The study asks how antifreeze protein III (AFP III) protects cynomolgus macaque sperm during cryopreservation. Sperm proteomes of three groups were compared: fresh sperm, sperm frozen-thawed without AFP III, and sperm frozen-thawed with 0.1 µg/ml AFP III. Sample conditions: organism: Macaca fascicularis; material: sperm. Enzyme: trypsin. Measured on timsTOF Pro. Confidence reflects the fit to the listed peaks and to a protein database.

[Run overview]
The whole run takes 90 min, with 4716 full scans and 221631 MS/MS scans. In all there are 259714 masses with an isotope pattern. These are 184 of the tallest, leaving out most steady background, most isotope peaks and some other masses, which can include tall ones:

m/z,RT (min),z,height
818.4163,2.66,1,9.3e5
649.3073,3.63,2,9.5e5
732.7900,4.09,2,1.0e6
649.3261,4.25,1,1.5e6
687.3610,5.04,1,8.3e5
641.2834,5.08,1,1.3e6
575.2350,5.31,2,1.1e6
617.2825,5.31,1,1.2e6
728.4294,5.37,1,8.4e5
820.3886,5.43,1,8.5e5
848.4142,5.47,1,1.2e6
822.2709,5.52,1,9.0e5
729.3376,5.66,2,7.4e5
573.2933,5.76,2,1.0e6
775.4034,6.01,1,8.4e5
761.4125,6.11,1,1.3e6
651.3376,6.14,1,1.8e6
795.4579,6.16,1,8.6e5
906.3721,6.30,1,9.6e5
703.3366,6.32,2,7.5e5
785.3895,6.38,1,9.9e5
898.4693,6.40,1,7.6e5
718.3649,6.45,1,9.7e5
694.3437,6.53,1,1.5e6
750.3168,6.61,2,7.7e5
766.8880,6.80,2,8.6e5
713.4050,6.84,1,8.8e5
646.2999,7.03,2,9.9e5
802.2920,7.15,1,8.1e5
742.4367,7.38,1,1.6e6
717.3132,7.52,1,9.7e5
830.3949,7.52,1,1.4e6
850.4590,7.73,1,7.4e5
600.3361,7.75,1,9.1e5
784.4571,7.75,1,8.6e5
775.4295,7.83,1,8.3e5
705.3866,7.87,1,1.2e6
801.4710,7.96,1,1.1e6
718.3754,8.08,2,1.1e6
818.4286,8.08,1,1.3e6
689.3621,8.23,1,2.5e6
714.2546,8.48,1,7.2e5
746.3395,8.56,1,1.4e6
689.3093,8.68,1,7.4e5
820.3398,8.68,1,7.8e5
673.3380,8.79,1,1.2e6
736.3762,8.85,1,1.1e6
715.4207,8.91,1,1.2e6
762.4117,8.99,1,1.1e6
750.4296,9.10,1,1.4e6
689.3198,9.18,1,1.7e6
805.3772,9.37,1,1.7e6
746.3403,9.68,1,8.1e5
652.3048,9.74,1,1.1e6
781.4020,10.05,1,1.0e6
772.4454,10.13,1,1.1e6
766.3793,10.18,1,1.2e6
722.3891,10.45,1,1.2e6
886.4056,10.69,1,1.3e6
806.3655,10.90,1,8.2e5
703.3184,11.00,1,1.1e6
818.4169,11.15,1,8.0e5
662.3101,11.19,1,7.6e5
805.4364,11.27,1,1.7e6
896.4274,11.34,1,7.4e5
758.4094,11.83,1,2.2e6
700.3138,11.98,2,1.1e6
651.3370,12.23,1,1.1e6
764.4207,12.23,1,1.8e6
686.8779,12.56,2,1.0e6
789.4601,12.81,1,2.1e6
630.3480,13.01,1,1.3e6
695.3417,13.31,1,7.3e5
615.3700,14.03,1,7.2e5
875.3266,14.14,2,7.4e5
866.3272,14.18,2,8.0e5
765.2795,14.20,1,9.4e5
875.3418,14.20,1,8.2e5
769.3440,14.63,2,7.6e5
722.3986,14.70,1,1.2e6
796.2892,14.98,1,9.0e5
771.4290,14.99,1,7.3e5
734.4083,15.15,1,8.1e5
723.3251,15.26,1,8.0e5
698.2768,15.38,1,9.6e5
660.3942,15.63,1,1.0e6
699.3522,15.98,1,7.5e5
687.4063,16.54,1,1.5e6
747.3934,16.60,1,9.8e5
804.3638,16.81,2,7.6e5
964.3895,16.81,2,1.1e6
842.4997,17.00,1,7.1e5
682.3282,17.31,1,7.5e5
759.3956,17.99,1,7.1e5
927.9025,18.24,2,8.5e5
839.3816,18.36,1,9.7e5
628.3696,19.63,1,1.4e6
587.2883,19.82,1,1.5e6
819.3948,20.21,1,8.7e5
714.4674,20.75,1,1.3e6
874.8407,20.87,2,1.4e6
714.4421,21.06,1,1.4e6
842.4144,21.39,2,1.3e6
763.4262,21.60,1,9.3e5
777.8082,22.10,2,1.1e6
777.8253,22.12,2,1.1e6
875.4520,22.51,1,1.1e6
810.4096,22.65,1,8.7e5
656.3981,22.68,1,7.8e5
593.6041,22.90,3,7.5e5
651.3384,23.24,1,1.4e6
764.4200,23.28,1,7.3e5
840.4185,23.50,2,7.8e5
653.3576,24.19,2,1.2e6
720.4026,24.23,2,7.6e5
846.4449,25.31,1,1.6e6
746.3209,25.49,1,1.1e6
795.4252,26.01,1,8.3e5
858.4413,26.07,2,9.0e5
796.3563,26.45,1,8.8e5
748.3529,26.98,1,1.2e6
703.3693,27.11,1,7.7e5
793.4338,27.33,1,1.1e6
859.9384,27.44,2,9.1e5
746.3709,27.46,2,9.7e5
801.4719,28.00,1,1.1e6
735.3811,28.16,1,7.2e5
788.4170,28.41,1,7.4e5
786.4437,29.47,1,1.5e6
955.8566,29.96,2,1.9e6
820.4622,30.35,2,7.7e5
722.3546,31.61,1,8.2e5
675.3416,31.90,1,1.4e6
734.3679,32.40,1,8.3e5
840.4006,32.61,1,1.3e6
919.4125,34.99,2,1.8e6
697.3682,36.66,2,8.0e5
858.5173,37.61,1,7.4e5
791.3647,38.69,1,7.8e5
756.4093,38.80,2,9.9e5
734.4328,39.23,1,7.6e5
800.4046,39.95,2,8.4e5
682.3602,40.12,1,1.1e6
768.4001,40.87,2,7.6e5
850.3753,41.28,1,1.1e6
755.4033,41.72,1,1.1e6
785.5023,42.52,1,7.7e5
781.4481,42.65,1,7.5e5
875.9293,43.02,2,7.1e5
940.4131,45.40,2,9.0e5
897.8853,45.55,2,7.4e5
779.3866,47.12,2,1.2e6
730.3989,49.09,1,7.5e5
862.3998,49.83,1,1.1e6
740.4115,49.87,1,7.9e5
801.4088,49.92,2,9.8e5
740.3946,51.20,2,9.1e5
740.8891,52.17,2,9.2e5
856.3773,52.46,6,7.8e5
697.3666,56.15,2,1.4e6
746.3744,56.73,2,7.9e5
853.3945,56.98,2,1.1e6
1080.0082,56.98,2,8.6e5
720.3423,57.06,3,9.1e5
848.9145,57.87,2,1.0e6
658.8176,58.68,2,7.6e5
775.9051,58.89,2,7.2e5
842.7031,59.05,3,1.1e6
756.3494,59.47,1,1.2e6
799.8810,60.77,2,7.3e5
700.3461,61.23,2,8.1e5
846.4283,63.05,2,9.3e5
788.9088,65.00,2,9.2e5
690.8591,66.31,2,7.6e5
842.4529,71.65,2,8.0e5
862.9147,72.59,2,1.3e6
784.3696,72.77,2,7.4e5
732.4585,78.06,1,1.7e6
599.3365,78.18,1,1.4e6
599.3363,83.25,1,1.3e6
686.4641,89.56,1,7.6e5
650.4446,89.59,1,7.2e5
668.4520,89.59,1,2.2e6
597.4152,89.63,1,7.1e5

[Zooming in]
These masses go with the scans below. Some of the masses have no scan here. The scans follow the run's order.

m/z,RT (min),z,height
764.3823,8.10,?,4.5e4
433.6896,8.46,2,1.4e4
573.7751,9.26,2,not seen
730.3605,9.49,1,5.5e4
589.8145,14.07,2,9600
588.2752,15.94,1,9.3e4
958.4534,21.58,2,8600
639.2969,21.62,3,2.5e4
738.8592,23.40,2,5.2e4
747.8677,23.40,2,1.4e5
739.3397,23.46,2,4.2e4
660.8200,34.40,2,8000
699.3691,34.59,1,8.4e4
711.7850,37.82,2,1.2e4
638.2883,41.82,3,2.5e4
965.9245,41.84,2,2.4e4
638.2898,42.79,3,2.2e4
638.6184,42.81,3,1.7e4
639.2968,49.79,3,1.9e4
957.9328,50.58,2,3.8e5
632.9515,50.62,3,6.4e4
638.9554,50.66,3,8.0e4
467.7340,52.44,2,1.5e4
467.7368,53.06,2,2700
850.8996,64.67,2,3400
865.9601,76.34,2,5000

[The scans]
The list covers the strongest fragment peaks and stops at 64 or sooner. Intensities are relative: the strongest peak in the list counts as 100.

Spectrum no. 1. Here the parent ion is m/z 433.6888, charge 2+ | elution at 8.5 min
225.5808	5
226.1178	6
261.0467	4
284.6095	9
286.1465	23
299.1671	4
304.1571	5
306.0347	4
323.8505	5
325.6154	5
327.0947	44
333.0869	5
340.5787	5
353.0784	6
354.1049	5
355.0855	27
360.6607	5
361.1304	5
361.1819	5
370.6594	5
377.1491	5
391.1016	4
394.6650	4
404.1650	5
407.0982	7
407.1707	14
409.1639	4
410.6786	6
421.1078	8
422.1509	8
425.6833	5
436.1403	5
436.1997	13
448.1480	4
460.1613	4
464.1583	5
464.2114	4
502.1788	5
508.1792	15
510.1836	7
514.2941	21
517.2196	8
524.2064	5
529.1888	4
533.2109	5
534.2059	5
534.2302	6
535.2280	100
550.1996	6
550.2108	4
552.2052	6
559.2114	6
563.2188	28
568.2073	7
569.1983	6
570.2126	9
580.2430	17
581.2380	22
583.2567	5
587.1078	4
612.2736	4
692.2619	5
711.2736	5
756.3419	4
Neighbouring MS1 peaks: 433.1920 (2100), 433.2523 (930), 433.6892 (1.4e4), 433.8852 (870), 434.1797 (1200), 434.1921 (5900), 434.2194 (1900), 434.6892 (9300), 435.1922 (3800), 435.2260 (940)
Top hit: unassigned

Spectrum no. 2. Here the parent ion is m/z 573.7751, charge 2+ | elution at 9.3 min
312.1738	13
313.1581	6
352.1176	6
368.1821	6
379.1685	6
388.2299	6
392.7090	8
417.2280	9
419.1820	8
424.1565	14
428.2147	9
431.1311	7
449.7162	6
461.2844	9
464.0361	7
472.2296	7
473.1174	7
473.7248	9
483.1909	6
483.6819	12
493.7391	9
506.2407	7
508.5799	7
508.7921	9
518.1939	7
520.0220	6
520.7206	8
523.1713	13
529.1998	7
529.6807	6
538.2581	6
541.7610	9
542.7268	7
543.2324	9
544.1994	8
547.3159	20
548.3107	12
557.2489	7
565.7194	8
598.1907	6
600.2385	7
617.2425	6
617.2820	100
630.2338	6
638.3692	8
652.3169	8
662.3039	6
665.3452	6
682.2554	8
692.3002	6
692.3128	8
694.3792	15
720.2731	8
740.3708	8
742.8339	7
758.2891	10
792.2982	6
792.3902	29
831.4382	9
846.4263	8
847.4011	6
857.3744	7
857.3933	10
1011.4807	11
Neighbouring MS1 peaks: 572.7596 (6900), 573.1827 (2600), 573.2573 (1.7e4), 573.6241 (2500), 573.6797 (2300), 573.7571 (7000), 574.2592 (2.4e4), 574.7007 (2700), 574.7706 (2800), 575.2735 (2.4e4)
Top hit: AEDHFSTAIR
Confidence in the match: 90%
Marked peaks: 538.2581: y9^2, 547.3159: y5, 600.2385: b5, 694.3792: y6, 831.4382: y7

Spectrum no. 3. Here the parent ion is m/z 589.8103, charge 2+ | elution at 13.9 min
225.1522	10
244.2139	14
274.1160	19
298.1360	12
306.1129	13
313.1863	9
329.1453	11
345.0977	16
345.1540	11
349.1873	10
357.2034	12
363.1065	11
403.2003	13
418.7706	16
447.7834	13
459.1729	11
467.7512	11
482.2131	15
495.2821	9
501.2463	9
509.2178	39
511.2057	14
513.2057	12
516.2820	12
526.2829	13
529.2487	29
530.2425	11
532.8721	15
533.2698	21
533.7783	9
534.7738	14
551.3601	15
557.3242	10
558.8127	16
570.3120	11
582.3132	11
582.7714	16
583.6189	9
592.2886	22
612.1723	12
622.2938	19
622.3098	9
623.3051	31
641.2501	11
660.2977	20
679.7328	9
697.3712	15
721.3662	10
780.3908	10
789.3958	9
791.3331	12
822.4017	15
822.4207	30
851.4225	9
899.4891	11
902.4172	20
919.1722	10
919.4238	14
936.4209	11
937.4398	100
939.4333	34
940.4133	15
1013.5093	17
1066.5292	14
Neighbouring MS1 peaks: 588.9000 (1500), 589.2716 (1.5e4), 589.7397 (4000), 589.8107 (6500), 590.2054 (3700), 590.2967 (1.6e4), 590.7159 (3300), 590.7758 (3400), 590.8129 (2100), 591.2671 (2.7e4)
Top hit: LKDTVIC[+57.0215]AMK
Confidence in the match: 99%
Marked peaks: 345.1540: internal IC[+57.0215]A, 349.1873: y3, 403.2003: y7-NH3^2, 509.2178: y4, 533.2698: y9^2, 557.3242: b5, 622.2938: y5, 721.3662: y6, 822.4207: y7, 919.4238: y8-H2O, 937.4398: y8

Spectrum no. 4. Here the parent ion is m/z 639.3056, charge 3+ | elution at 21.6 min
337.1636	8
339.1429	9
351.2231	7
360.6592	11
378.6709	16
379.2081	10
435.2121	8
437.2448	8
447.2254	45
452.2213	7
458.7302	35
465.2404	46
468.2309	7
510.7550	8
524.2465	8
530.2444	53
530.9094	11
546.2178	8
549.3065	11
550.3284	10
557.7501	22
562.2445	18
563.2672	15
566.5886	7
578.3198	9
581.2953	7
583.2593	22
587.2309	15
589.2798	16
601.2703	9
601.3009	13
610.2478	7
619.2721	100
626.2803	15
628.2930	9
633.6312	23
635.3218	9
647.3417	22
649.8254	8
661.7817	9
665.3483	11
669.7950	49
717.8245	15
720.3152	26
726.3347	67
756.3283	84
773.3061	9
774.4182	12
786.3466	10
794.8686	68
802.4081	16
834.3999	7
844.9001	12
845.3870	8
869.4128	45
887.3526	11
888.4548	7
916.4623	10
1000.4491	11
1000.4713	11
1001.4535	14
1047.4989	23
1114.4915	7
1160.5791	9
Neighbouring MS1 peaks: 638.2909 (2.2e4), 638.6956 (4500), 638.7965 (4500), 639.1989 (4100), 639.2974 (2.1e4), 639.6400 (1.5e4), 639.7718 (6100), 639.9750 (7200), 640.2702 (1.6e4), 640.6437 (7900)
Top hit: DLVHLSHNMLHGDGTNR
Confidence in the match: 99%
Marked peaks: 378.6709: y7^2, 435.2121: y8^2, 437.2448: a4, 447.2254: y4, 452.2213: internal LSHN, 458.7302: b8^2, 465.2404: b4, 524.2465: b9^2, 530.2444: y14^3, 550.3284: a5, 557.7501: y10^2, 562.2445: y5, 563.2672: y15^3, 578.3198: b5, 601.2703: y6-H2O, 619.2721: y6, 626.2803: y11^2, 633.6312: precursor-NH3^3, 647.3417: b6-H2O, 665.3483: b6, 669.7950: y12^2, 717.8245: y13-NH3^2, 726.3347: y13^2, 756.3283: y7, 774.4182: a7, 786.3466: y14-NH3^2, 794.8686: y14^2, 802.4081: b7, 869.4128: y8, 888.4548: a8, 916.4623: b8, 1000.4491: y9, 1047.4989: b9, 1114.4915: y10, 1160.5791: b10
Probable second peptide in the scan: AHQLVMEGYNWC[+57.0215]HDR (3+, m/z 639.28): 549.3065: b5, 587.2309: y4, 773.3061: y5, 887.3526: y6

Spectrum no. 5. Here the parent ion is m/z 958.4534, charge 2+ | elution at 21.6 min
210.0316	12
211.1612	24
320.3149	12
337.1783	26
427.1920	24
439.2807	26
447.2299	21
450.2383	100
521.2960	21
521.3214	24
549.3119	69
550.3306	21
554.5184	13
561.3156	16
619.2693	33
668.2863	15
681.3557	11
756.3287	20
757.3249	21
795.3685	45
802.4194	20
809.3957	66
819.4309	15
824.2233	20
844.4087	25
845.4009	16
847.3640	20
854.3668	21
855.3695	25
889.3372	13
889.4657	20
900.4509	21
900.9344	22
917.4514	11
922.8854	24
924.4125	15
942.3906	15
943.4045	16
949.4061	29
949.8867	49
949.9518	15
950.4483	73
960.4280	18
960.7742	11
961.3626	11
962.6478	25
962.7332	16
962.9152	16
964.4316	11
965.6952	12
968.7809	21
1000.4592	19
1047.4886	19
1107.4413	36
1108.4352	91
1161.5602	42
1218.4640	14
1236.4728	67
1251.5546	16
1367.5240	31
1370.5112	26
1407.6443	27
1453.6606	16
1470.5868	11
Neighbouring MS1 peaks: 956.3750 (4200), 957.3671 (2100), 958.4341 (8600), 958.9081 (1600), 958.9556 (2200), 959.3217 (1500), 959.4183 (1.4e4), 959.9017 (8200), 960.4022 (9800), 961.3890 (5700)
Same neutral mass as scan 4, in a different charge state and at about the same time. Shared peaks include scan 4's b7, b9, y4, y6, y7 and y9.
Top hit: DLVHLSHNMLHGDGTNR
Confidence in the match: 90%
Marked peaks: 447.2299: y4, 619.2693: y6, 756.3287: y7, 802.4194: b7, 844.4087: y15^2, 900.9344: y16^2, 949.9518: precursor-NH3^2, 1000.4592: y9, 1047.4886: b9, 1251.5546: y11

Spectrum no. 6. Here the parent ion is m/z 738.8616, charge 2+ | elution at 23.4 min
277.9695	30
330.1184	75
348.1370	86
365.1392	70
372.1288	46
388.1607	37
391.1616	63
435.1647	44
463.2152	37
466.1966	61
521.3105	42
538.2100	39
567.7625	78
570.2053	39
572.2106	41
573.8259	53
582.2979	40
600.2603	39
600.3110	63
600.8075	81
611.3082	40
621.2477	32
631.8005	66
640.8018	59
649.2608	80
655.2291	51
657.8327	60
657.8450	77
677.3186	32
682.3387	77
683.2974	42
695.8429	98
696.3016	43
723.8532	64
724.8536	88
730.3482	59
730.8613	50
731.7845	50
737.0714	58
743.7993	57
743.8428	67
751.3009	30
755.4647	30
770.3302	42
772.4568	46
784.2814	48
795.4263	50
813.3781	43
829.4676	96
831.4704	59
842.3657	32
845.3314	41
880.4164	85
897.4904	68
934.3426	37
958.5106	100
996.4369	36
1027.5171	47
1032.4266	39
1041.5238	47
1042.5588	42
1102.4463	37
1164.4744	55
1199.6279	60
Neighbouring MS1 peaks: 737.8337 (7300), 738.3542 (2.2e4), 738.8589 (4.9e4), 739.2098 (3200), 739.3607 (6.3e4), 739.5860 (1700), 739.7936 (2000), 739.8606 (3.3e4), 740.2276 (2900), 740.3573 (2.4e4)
Top hit: YNSAT[-18.0106]EGNDIALVK
Confidence in the match: 30%
Not ruled out: YNS[-18.0106]ATEGNDIALVK (confidence 5%)
The site of the modification is ambiguous.
Marked peaks under the best match: 365.1392: b3, 600.3110: y12^2, 600.8075: y12^2 13C, 730.3482: precursor-NH3^2, 772.4568: y7, 829.4676: y8, 934.3426: b9, 958.5106: y9, 1199.6279: y12

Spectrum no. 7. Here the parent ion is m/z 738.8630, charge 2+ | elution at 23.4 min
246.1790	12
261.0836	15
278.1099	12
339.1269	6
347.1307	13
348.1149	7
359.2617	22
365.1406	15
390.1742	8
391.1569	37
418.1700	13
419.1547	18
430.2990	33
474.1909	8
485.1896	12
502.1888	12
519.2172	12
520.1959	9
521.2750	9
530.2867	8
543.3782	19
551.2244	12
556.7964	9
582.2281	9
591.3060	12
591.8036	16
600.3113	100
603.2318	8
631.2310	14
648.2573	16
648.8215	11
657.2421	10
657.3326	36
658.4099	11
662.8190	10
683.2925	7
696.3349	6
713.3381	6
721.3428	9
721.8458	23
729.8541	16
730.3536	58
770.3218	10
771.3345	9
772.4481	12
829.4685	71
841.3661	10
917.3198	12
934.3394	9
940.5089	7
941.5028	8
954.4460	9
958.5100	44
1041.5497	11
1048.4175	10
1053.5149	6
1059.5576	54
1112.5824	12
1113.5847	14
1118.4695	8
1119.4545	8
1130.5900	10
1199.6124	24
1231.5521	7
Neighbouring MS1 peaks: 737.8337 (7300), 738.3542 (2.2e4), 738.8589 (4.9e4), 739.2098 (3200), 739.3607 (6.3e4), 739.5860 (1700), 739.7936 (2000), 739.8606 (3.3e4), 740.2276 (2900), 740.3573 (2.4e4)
Top hit: YNSAT[-18.0106]EGNDIALVK
Confidence in the match: 45%
Not ruled out: YNS[-18.0106]ATEGNDIALVK (confidence 15%)
The site of the modification is ambiguous.
Marked peaks under the best match: 246.1790: y2, 261.0836: b2-NH3, 278.1099: b2, 347.1307: b3-H2O, 348.1149: b3-NH3, 359.2617: y3, 365.1406: b3, 418.1700: b4-H2O, 419.1547: b4-NH3, 430.2990: y4, 502.1888: b5-NH3, 519.2172: b5, 521.2750: y10^2, 543.3782: y5, 556.7964: y11^2, 591.3060: y12-H2O^2, 591.8036: y12-NH3^2, 600.3113: y12^2, 631.2310: b6-NH3, 648.2573: b6, 648.8215: y13-NH3^2, 657.3326: y13^2, 658.4099: y6, 729.8541: precursor-H2O^2, 730.3536: precursor-NH3^2, 772.4481: y7, 829.4685: y8, 917.3198: b9-NH3, 934.3394: b9, 940.5089: y9-H2O, 958.5100: y9, 1041.5497: y10, 1112.5824: y11, 1113.5847: y11 13C, 1118.4695: b11, 1199.6124: y12, 1231.5521: b12

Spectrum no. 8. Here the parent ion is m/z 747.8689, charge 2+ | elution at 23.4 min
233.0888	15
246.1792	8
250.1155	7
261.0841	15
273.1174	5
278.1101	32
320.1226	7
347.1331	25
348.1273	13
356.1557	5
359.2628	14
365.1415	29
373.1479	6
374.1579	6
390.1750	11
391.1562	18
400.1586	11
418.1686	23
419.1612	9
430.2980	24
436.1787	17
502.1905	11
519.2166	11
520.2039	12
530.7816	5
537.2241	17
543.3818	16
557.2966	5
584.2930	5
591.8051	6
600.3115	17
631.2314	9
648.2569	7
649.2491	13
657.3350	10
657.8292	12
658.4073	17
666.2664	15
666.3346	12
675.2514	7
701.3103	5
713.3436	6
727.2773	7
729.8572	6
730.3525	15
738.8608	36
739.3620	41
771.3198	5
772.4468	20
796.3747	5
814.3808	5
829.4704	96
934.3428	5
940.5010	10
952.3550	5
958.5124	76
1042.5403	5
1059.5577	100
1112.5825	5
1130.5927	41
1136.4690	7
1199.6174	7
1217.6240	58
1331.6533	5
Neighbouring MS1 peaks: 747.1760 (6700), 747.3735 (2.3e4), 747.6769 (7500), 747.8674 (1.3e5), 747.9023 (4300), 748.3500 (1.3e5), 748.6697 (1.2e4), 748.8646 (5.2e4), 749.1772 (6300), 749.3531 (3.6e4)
Top hit: YNSATEGNDIALVK
Confidence in the match: 99%
Marked peaks: 246.1792: y2, 250.1155: a2, 261.0841: b2-NH3, 273.1174: internal NSA, 278.1101: b2, 347.1331: b3-H2O, 359.2628: y3, 365.1415: b3, 418.1686: b4-H2O, 430.2980: y4, 436.1787: b4, 519.2166: b5-H2O, 520.2039: b5-NH3, 537.2241: b5, 543.3818: y5, 600.3115: y12-H2O^2, 648.2569: b6-H2O, 657.3350: y13-H2O^2, 657.8292: y13-NH3^2, 658.4073: y6, 666.2664: b6, 666.3346: y13^2, 738.8608: precursor-H2O^2, 739.3620: precursor-NH3^2, 772.4468: y7, 829.4704: y8, 934.3428: b9-H2O, 940.5010: y9-H2O, 952.3550: b9, 958.5124: y9, 1042.5403: y10-NH3, 1059.5577: y10, 1112.5825: y11-H2O, 1130.5927: y11, 1136.4690: b11, 1199.6174: y12-H2O, 1217.6240: y12

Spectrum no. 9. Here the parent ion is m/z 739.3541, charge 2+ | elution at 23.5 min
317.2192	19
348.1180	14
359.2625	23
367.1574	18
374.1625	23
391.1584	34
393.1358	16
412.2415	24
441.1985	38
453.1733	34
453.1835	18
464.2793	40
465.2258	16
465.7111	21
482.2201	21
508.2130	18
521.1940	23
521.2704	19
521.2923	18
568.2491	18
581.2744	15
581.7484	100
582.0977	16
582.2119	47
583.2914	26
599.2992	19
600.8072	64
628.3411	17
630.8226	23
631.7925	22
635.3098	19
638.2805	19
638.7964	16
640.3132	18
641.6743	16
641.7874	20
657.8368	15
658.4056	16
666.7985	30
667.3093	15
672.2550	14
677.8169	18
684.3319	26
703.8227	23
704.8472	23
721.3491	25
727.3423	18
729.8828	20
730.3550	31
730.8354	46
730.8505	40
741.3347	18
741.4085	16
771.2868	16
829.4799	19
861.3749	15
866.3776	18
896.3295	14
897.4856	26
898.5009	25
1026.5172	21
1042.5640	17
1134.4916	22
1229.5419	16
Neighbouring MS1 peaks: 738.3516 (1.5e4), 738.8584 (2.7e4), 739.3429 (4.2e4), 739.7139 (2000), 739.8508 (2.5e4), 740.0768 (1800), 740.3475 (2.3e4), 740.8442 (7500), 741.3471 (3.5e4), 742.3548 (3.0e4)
Top hit: no confident match

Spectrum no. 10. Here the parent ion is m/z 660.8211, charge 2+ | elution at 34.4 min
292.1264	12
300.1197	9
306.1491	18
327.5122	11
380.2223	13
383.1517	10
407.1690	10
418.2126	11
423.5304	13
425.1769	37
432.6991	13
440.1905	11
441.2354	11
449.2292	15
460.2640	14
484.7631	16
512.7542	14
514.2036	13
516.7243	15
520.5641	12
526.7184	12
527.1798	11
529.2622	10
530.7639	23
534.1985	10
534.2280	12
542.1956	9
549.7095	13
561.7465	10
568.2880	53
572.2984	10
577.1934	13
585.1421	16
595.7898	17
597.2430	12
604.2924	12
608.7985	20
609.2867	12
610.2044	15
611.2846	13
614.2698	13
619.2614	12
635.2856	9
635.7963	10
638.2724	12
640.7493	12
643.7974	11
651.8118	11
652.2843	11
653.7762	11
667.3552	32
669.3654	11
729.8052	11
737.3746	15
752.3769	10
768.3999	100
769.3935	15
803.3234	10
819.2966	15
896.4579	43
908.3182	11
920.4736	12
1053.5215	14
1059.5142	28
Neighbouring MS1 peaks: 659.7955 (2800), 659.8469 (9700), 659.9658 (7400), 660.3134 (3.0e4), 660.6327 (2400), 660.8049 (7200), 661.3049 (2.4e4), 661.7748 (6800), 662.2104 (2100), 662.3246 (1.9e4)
Top hit: NFYQTVQQHR
Confidence in the match: 99%
Marked peaks: 407.1690: b3-H2O, 425.1769: b3, 568.2880: y4, 651.8118: precursor-H2O^2, 667.3552: y5, 768.3999: y6, 896.4579: y7, 1059.5142: y8

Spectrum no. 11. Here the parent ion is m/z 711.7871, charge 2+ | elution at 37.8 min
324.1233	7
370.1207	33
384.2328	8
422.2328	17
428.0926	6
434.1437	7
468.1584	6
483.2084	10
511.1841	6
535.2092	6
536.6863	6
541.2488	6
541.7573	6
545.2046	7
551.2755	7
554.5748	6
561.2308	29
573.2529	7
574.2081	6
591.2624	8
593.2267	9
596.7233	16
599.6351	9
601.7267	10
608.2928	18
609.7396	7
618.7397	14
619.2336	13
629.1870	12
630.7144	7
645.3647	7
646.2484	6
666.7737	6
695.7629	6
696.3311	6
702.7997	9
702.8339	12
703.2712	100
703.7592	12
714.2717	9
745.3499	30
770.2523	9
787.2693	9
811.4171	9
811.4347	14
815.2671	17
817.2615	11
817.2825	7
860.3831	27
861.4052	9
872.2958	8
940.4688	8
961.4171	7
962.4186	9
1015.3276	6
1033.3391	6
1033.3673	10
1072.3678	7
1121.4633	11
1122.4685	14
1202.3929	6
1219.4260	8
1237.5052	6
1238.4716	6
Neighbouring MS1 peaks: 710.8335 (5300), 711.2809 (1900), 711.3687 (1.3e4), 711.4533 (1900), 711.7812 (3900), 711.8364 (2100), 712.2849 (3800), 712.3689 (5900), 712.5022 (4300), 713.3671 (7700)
Top hit: WDC[+57.0215]TDHGEAFGK
Confidence in the match: 99%
Marked peaks: 324.1233: internal HGE, 422.2328: y4, 434.1437: a3, 536.6863: b9^2, 551.2755: y5, 561.2308: y10^2, 591.2624: y6-NH3, 608.2928: y6, 609.7396: y11-H2O^2, 618.7397: y11^2, 703.2712: precursor-NH3^2, 745.3499: y7, 787.2693: a6, 815.2671: b6, 860.3831: y8, 872.2958: b7, 961.4171: y9, 1072.3678: b9, 1121.4633: y10, 1122.4685: y10 13C, 1219.4260: b10

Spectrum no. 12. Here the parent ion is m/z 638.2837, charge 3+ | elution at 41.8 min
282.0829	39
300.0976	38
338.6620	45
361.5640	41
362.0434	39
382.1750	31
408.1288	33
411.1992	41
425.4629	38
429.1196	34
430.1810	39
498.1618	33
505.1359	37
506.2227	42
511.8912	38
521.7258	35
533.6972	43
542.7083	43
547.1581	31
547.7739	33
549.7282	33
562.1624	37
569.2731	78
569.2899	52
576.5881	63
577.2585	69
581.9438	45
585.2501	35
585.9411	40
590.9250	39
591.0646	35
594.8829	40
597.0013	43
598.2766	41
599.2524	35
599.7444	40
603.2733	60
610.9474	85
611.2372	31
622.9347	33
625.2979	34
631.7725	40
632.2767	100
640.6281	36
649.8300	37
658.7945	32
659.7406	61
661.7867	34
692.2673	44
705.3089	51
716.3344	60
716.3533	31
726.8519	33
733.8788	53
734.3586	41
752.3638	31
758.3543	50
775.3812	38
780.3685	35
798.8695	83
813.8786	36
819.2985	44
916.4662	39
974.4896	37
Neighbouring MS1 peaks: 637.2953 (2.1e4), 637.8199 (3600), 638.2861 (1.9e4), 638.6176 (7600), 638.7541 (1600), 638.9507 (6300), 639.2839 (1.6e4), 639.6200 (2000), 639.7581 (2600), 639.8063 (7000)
Top hit: GE[-18.0106]MM[+15.9949]DLQHGSLFFSTSK
Confidence in the match: 25%
Not ruled out: GE[-18.0106]M[+15.9949]MDLQHGSLFFSTSK (confidence 5%); GEM[+15.9949]MD[-18.0106]LQHGSLFFSTSK (confidence 5%)
The site of the modification is ambiguous.
Marked peaks under the best match: 300.0976: b3, 382.1750: internal FFS, 429.1196: b4-H2O, 498.1618: b5-CH4SO, 505.1359: internal E[-18.0106]MM[+15.9949]D, 533.6972: b10-H2O^2, 542.7083: b10^2, 562.1624: b5, 569.2899: y5, 599.2524: b11^2, 632.2767: precursor-H2O^3, 716.3533: y6, 733.8788: y13^2, 798.8695: y14-NH3^2, 916.4662: y8

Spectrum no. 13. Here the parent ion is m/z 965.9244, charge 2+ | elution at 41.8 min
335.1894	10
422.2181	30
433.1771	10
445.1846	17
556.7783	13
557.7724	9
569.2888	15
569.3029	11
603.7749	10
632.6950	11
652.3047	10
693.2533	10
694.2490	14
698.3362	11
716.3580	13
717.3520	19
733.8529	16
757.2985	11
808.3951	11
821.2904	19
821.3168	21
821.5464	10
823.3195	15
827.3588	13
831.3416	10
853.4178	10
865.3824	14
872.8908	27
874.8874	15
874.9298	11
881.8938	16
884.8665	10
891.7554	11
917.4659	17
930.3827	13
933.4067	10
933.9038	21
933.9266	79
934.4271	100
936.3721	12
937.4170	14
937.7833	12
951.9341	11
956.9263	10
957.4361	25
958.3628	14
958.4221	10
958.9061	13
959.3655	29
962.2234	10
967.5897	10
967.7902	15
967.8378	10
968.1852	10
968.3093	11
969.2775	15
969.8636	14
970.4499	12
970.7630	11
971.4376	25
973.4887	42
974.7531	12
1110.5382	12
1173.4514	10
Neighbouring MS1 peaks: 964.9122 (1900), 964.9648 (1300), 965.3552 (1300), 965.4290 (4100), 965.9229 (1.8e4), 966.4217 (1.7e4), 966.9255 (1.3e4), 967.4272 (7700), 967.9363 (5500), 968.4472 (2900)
Top hit: GEMM[+15.9949]DLQHGSLFFSTSK
Confidence in the match: 65%
Not ruled out: GEM[+15.9949]MDLQHGSLFFSTSK (confidence 35%)
The site of the modification is ambiguous.
Marked peaks under the best match: 335.1894: y3, 422.2181: y4, 569.2888: y5, 693.2533: b6, 698.3362: y6-H2O, 716.3580: y6, 733.8529: y13^2, 821.3168: b7, 872.8908: y15^2, 933.9266: precursor-CH4SO^2, 934.4271: precursor-CH4SO^2 13C, 937.4170: y16^2, 956.9263: precursor-H2O^2, 957.4361: precursor-NH3^2, 958.3628: b8, 973.4887: y9, 1110.5382: y10

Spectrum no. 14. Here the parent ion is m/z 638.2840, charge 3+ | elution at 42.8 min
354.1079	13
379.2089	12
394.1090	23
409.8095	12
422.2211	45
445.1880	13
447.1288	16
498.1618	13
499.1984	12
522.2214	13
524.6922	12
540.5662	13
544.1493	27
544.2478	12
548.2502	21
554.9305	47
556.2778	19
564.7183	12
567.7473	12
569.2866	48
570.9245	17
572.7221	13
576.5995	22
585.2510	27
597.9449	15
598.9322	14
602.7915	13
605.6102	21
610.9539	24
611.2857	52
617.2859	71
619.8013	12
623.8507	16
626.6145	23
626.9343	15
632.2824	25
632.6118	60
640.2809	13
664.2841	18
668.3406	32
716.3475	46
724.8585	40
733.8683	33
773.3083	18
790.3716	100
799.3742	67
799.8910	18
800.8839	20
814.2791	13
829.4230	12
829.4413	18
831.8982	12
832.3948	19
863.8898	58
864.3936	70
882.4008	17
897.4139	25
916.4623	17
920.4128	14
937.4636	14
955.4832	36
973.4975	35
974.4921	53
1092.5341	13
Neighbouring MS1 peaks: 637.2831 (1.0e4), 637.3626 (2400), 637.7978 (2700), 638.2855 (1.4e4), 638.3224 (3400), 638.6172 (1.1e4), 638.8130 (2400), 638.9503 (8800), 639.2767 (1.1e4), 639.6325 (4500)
Top hit: unassigned

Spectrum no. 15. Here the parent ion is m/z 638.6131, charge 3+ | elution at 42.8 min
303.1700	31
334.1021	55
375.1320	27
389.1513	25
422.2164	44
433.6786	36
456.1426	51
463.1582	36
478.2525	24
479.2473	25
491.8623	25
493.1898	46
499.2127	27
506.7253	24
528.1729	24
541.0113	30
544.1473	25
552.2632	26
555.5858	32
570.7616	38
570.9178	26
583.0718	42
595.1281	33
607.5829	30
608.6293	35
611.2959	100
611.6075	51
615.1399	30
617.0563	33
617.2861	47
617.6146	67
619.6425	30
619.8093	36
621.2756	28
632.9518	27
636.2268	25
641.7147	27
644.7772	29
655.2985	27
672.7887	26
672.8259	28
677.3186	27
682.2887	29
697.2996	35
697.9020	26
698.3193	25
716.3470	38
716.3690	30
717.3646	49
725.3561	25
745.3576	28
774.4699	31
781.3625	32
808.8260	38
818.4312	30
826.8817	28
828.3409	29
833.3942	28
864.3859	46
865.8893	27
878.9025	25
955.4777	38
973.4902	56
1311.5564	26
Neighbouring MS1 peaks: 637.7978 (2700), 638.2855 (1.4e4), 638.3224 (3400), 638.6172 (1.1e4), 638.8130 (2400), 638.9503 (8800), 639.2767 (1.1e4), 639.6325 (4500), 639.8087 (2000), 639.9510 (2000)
Top hit: GEM[+15.9949]MDLQ[-17.0265]HGSLFFSTSK
Confidence in the match: 30%
Not ruled out: GEMM[+15.9949]DLQ[-17.0265]HGSLFFSTSK (confidence 5%)
The site of the modification is ambiguous.
Marked peaks under the best match: 334.1021: b3, 422.2164: y4, 478.2525: y9-H2O^2, 552.2632: y5-NH3, 611.2959: y11^2, 632.9518: precursor-NH3^3, 716.3470: y13-H2O^2, 716.3690: y6, 725.3561: y13^2, 864.3859: y15^2, 955.4777: y9-H2O, 973.4902: y9

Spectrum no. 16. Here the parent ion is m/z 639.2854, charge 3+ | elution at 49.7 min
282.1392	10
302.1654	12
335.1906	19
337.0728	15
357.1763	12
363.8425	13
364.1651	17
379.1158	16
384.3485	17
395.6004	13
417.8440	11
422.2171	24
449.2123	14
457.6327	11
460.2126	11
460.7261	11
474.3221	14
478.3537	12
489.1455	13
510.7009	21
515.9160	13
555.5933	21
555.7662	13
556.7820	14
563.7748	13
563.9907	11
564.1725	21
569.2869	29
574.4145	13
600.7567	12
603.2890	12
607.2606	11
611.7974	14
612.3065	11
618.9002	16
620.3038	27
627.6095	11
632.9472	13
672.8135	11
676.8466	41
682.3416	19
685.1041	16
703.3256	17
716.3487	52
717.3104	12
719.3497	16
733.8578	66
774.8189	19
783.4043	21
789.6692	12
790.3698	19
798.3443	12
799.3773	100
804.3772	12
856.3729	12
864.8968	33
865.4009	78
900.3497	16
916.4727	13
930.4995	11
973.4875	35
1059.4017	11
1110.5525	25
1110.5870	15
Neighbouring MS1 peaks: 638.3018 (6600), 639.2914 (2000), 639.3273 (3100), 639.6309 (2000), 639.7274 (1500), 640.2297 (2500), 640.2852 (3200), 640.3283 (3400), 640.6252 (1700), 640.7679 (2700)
Top hit: GEMMDLQHGSLFFSTSK picked at isotope +1
Confidence in the match: 55%
Not ruled out: GEMMDLQ[+0.9840]HGSLFFSTSK (confidence 30%)
The extra dalton could be deamidation or an isotope peak.
Marked peaks under the best match: 335.1906: y3, 422.2171: y4, 564.1725: b5, 569.2869: y5, 632.9472: precursor-H2O^3, 716.3487: y6, 733.8578: y13^2, 790.3698: y14-H2O^2, 799.3773: y14^2, 864.8968: y15^2, 865.4009: y15^2 13C, 916.4727: y8, 973.4875: y9, 1110.5525: y10

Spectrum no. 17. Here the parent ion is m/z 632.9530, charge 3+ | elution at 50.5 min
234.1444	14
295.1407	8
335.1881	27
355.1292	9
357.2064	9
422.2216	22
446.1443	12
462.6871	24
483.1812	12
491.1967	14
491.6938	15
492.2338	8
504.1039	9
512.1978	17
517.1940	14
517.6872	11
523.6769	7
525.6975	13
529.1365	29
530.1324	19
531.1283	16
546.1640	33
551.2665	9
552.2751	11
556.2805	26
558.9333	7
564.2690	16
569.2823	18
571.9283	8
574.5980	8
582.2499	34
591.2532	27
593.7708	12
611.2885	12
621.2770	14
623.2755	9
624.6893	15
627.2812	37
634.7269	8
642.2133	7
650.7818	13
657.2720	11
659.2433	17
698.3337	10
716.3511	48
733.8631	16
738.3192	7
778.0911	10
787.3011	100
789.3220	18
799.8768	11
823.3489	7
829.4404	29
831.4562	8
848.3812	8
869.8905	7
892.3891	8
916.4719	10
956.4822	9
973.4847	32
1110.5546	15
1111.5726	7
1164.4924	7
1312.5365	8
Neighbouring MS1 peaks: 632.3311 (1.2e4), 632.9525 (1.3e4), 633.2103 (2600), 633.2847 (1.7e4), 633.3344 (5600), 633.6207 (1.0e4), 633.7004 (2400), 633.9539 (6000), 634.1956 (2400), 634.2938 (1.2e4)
Top hit: GE[-18.0106]MMDLQHGSLFFSTSK
Confidence in the match: 80%
Not ruled out: GEMMD[-18.0106]LQHGSLFFSTSK (confidence 5%)
The site of the modification is ambiguous.
Marked peaks under the best match: 234.1444: y2, 295.1407: internal FF, 335.1881: y3, 422.2216: y4, 462.6871: b8^2, 491.1967: b9^2, 491.6938: b9^2 13C, 525.6975: b10-H2O^2, 546.1640: b5, 552.2751: y5-NH3, 569.2823: y5, 582.2499: b11-H2O^2, 591.2532: b11^2, 611.2885: y11-NH3^2, 627.2812: precursor-NH3^3, 659.2433: b6, 698.3337: y6-H2O, 716.3511: y6, 733.8631: y13^2, 738.3192: b13^2, 787.3011: b7, 823.3489: b15-H2O^2, 829.4404: y7, 916.4719: y8, 956.4822: y9-NH3, 973.4847: y9, 1110.5546: y10, 1164.4924: b11-NH3

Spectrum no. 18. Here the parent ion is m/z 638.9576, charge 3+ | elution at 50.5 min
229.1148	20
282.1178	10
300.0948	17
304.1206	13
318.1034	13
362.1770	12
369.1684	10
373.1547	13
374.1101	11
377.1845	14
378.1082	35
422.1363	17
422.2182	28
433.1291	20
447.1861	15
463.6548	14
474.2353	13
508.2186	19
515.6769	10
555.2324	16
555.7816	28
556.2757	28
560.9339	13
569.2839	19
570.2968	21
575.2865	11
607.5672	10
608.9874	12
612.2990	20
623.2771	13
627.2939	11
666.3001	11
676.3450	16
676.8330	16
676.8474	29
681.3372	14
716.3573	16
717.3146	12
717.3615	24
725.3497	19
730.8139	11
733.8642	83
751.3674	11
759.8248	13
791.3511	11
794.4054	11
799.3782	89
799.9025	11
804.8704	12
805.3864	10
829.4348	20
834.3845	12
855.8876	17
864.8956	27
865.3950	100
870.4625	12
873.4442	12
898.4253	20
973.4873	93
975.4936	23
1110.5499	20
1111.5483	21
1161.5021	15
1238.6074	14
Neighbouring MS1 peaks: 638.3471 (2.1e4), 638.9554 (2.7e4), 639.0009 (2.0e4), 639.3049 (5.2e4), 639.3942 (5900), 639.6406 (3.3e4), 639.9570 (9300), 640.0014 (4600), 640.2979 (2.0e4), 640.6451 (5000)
Top hit: GEMMDLQHGSLFFSTSK
Confidence in the match: 99%
Marked peaks: 282.1178: internal HGS, 300.0948: b3-H2O, 318.1034: b3, 378.1082: internal MMD, 422.2182: y4, 555.7816: y10^2, 569.2839: y5, 676.3450: y12^2, 716.3573: y6, 725.3497: y13-NH3^2, 733.8642: y13^2, 799.3782: y14^2, 829.4348: y7, 855.8876: y15-H2O^2, 864.8956: y15^2, 973.4873: y9, 1110.5499: y10, 1111.5483: y10 13C, 1238.6074: y11

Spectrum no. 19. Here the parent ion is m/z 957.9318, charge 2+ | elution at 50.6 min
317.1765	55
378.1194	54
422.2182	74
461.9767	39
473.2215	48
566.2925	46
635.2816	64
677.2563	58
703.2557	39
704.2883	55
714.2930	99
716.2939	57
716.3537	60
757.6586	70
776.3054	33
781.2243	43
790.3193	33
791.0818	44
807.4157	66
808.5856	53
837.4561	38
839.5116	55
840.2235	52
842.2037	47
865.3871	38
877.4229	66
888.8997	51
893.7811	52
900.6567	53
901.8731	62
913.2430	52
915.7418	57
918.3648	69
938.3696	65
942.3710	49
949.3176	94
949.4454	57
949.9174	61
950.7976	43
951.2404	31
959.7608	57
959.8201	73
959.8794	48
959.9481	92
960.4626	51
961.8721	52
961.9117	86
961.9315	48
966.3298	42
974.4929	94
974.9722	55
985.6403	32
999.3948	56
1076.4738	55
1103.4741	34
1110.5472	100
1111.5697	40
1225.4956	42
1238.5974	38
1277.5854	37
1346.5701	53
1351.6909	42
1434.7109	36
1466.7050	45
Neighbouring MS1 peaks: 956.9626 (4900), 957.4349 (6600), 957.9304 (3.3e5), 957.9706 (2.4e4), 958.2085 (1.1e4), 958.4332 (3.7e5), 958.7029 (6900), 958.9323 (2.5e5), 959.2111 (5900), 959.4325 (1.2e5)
Same neutral mass as scan 18, at another charge and at about the same time. Recurring here: scan 18's y4, y6, y10 and y11.
Top hit: GEMMDLQHGSLFFSTSK
Confidence in the match: 99%
Marked peaks: 317.1765: y3-H2O, 422.2182: y4, 677.2563: b6, 716.3537: y6, 942.3710: b8, 999.3948: b9, 1110.5472: y10, 1238.5974: y11, 1346.5701: b12, 1351.6909: y12, 1466.7050: y13

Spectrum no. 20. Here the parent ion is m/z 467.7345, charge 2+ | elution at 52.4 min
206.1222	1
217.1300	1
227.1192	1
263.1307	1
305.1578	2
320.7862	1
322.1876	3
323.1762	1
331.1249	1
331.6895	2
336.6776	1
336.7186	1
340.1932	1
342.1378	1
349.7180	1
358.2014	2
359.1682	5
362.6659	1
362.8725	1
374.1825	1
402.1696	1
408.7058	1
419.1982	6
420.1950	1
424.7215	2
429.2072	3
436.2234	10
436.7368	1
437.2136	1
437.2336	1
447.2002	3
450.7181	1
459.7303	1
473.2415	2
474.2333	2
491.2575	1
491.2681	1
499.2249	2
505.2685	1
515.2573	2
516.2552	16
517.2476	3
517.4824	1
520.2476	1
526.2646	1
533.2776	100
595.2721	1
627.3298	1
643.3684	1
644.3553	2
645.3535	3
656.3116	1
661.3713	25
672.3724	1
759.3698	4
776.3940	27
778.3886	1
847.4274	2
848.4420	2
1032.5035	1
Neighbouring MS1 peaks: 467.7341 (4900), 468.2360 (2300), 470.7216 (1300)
Top hit: SADKPNFR
Confidence in the match: 99%
Marked peaks: 305.1578: y2-NH3, 322.1876: y2, 340.1932: internal KPN, 359.1682: internal PNF, 419.1982: y3-NH3, 436.2234: y3, 516.2552: y4-NH3, 533.2776: y4, 595.2721: b6-H2O, 644.3553: y5-NH3, 661.3713: y5, 759.3698: y6-NH3, 776.3940: y6, 847.4274: y7

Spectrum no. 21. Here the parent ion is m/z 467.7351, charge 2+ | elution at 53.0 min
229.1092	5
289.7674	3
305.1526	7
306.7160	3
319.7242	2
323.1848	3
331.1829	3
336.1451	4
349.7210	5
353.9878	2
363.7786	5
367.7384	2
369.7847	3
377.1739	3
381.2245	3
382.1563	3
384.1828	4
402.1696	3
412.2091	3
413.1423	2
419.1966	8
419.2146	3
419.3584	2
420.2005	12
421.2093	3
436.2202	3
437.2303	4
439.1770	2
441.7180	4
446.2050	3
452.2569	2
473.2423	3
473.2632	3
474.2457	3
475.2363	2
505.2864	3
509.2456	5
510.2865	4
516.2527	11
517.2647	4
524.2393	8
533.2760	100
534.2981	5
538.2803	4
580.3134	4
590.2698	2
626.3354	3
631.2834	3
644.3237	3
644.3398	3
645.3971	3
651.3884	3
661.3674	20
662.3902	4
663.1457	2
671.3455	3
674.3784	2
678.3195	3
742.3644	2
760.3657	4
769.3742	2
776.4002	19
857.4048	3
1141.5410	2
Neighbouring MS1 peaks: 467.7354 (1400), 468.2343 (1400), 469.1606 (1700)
The same precursor as scan 20. The peaks in common include that scan's y4, y5 and y6.
Top hit: SADKPNFR
Confidence in the match: 95%
Marked peaks: 384.1828: b4-H2O, 419.1966: y3-NH3, 516.2527: y4-NH3, 533.2760: y4, 644.3398: y5-NH3, 661.3674: y5, 742.3644: b7-H2O, 760.3657: b7, 776.4002: y6

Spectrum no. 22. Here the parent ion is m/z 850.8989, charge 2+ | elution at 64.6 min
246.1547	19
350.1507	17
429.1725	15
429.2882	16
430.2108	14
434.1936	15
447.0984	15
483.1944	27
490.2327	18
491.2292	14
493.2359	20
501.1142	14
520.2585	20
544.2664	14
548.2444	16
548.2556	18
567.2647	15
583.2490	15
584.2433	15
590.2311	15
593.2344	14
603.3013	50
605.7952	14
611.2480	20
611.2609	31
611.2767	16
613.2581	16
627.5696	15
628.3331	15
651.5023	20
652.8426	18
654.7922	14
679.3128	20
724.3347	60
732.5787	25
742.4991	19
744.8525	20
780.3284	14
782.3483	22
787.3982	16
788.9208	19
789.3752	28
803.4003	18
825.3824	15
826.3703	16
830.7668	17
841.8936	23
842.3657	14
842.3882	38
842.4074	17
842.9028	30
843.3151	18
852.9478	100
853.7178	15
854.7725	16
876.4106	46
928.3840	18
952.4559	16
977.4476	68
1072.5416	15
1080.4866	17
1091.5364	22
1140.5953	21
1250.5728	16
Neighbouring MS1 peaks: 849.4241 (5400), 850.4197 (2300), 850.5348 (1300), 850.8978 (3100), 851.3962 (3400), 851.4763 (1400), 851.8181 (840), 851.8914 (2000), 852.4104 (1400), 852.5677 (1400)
Top hit: [-18.0106]-ETFNHLTSWLEDAR
Confidence in the match: 70%
Marked peaks: 246.1547: y2, 490.2327: y4, 593.2344: b5-H2O, 603.3013: y5, 605.7952: y10-NH3^2, 611.2609: b5, 724.3347: b6, 744.8525: y12^2, 789.3752: y6, 825.3824: b7, 841.8936: precursor-H2O^2, 842.3882: precursor-NH3^2, 876.4106: y7, 977.4476: y8, 1072.5416: y9-H2O, 1080.4866: b9-H2O

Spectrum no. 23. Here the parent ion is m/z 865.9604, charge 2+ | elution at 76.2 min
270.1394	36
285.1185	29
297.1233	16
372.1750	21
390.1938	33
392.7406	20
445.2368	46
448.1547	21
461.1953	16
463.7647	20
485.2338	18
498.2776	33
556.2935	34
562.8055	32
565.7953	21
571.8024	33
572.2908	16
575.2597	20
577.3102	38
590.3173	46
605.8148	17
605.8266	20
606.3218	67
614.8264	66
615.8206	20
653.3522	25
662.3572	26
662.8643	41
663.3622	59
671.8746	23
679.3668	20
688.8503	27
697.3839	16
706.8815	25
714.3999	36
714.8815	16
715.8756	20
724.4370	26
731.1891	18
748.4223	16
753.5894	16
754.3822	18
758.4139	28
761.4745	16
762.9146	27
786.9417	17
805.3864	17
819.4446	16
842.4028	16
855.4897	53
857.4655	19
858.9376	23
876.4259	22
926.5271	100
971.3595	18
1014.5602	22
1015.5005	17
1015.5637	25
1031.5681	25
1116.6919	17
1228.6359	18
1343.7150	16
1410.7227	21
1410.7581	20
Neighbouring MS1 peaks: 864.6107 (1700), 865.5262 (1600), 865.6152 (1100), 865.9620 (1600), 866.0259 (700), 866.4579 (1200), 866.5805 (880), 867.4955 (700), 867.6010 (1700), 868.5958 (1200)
Top hit: TPFVSPLLASQSLSIGN
Confidence in the match: 85%
Marked peaks: 390.1938: y4, 445.2368: b4, 572.2908: y6-H2O, 590.3173: y6, 805.3864: y8, 855.4897: b8, 857.4655: precursor-NH3^2, 876.4259: y9, 926.5271: b9, 1228.6359: b12, 1410.7581: b14-H2O

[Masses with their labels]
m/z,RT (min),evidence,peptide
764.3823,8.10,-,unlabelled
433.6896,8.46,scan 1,unlabelled
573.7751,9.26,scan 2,AEDHFSTAIR
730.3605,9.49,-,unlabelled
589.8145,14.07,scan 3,LKDTVIC[+57.0215]AMK
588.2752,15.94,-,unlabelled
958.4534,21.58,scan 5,DLVHLSHNMLHGDGTNR
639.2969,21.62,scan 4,DLVHLSHNMLHGDGTNR
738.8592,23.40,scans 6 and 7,YNSAT[-18.0106]EGNDIALVK (only a guess)
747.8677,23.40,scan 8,YNSATEGNDIALVK
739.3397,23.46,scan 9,unlabelled
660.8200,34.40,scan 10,NFYQTVQQHR
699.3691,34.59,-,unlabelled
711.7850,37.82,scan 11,WDC[+57.0215]TDHGEAFGK
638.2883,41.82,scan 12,GE[-18.0106]MM[+15.9949]DLQHGSLFFSTSK (only a guess)
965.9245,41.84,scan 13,GEMM[+15.9949]DLQHGSLFFSTSK (site uncertain)
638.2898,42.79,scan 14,unlabelled
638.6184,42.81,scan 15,GEM[+15.9949]MDLQ[-17.0265]HGSLFFSTSK (only a guess)
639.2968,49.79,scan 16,GEMMDLQHGSLFFSTSK picked at isotope +1 (uncertain)
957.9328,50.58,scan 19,GEMMDLQHGSLFFSTSK
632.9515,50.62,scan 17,GE[-18.0106]MMDLQHGSLFFSTSK (site uncertain)
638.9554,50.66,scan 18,GEMMDLQHGSLFFSTSK
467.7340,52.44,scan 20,SADKPNFR
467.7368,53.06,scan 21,SADKPNFR
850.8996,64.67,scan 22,[-18.0106]-ETFNHLTSWLEDAR (uncertain)
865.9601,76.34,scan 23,TPFVSPLLASQSLSIGN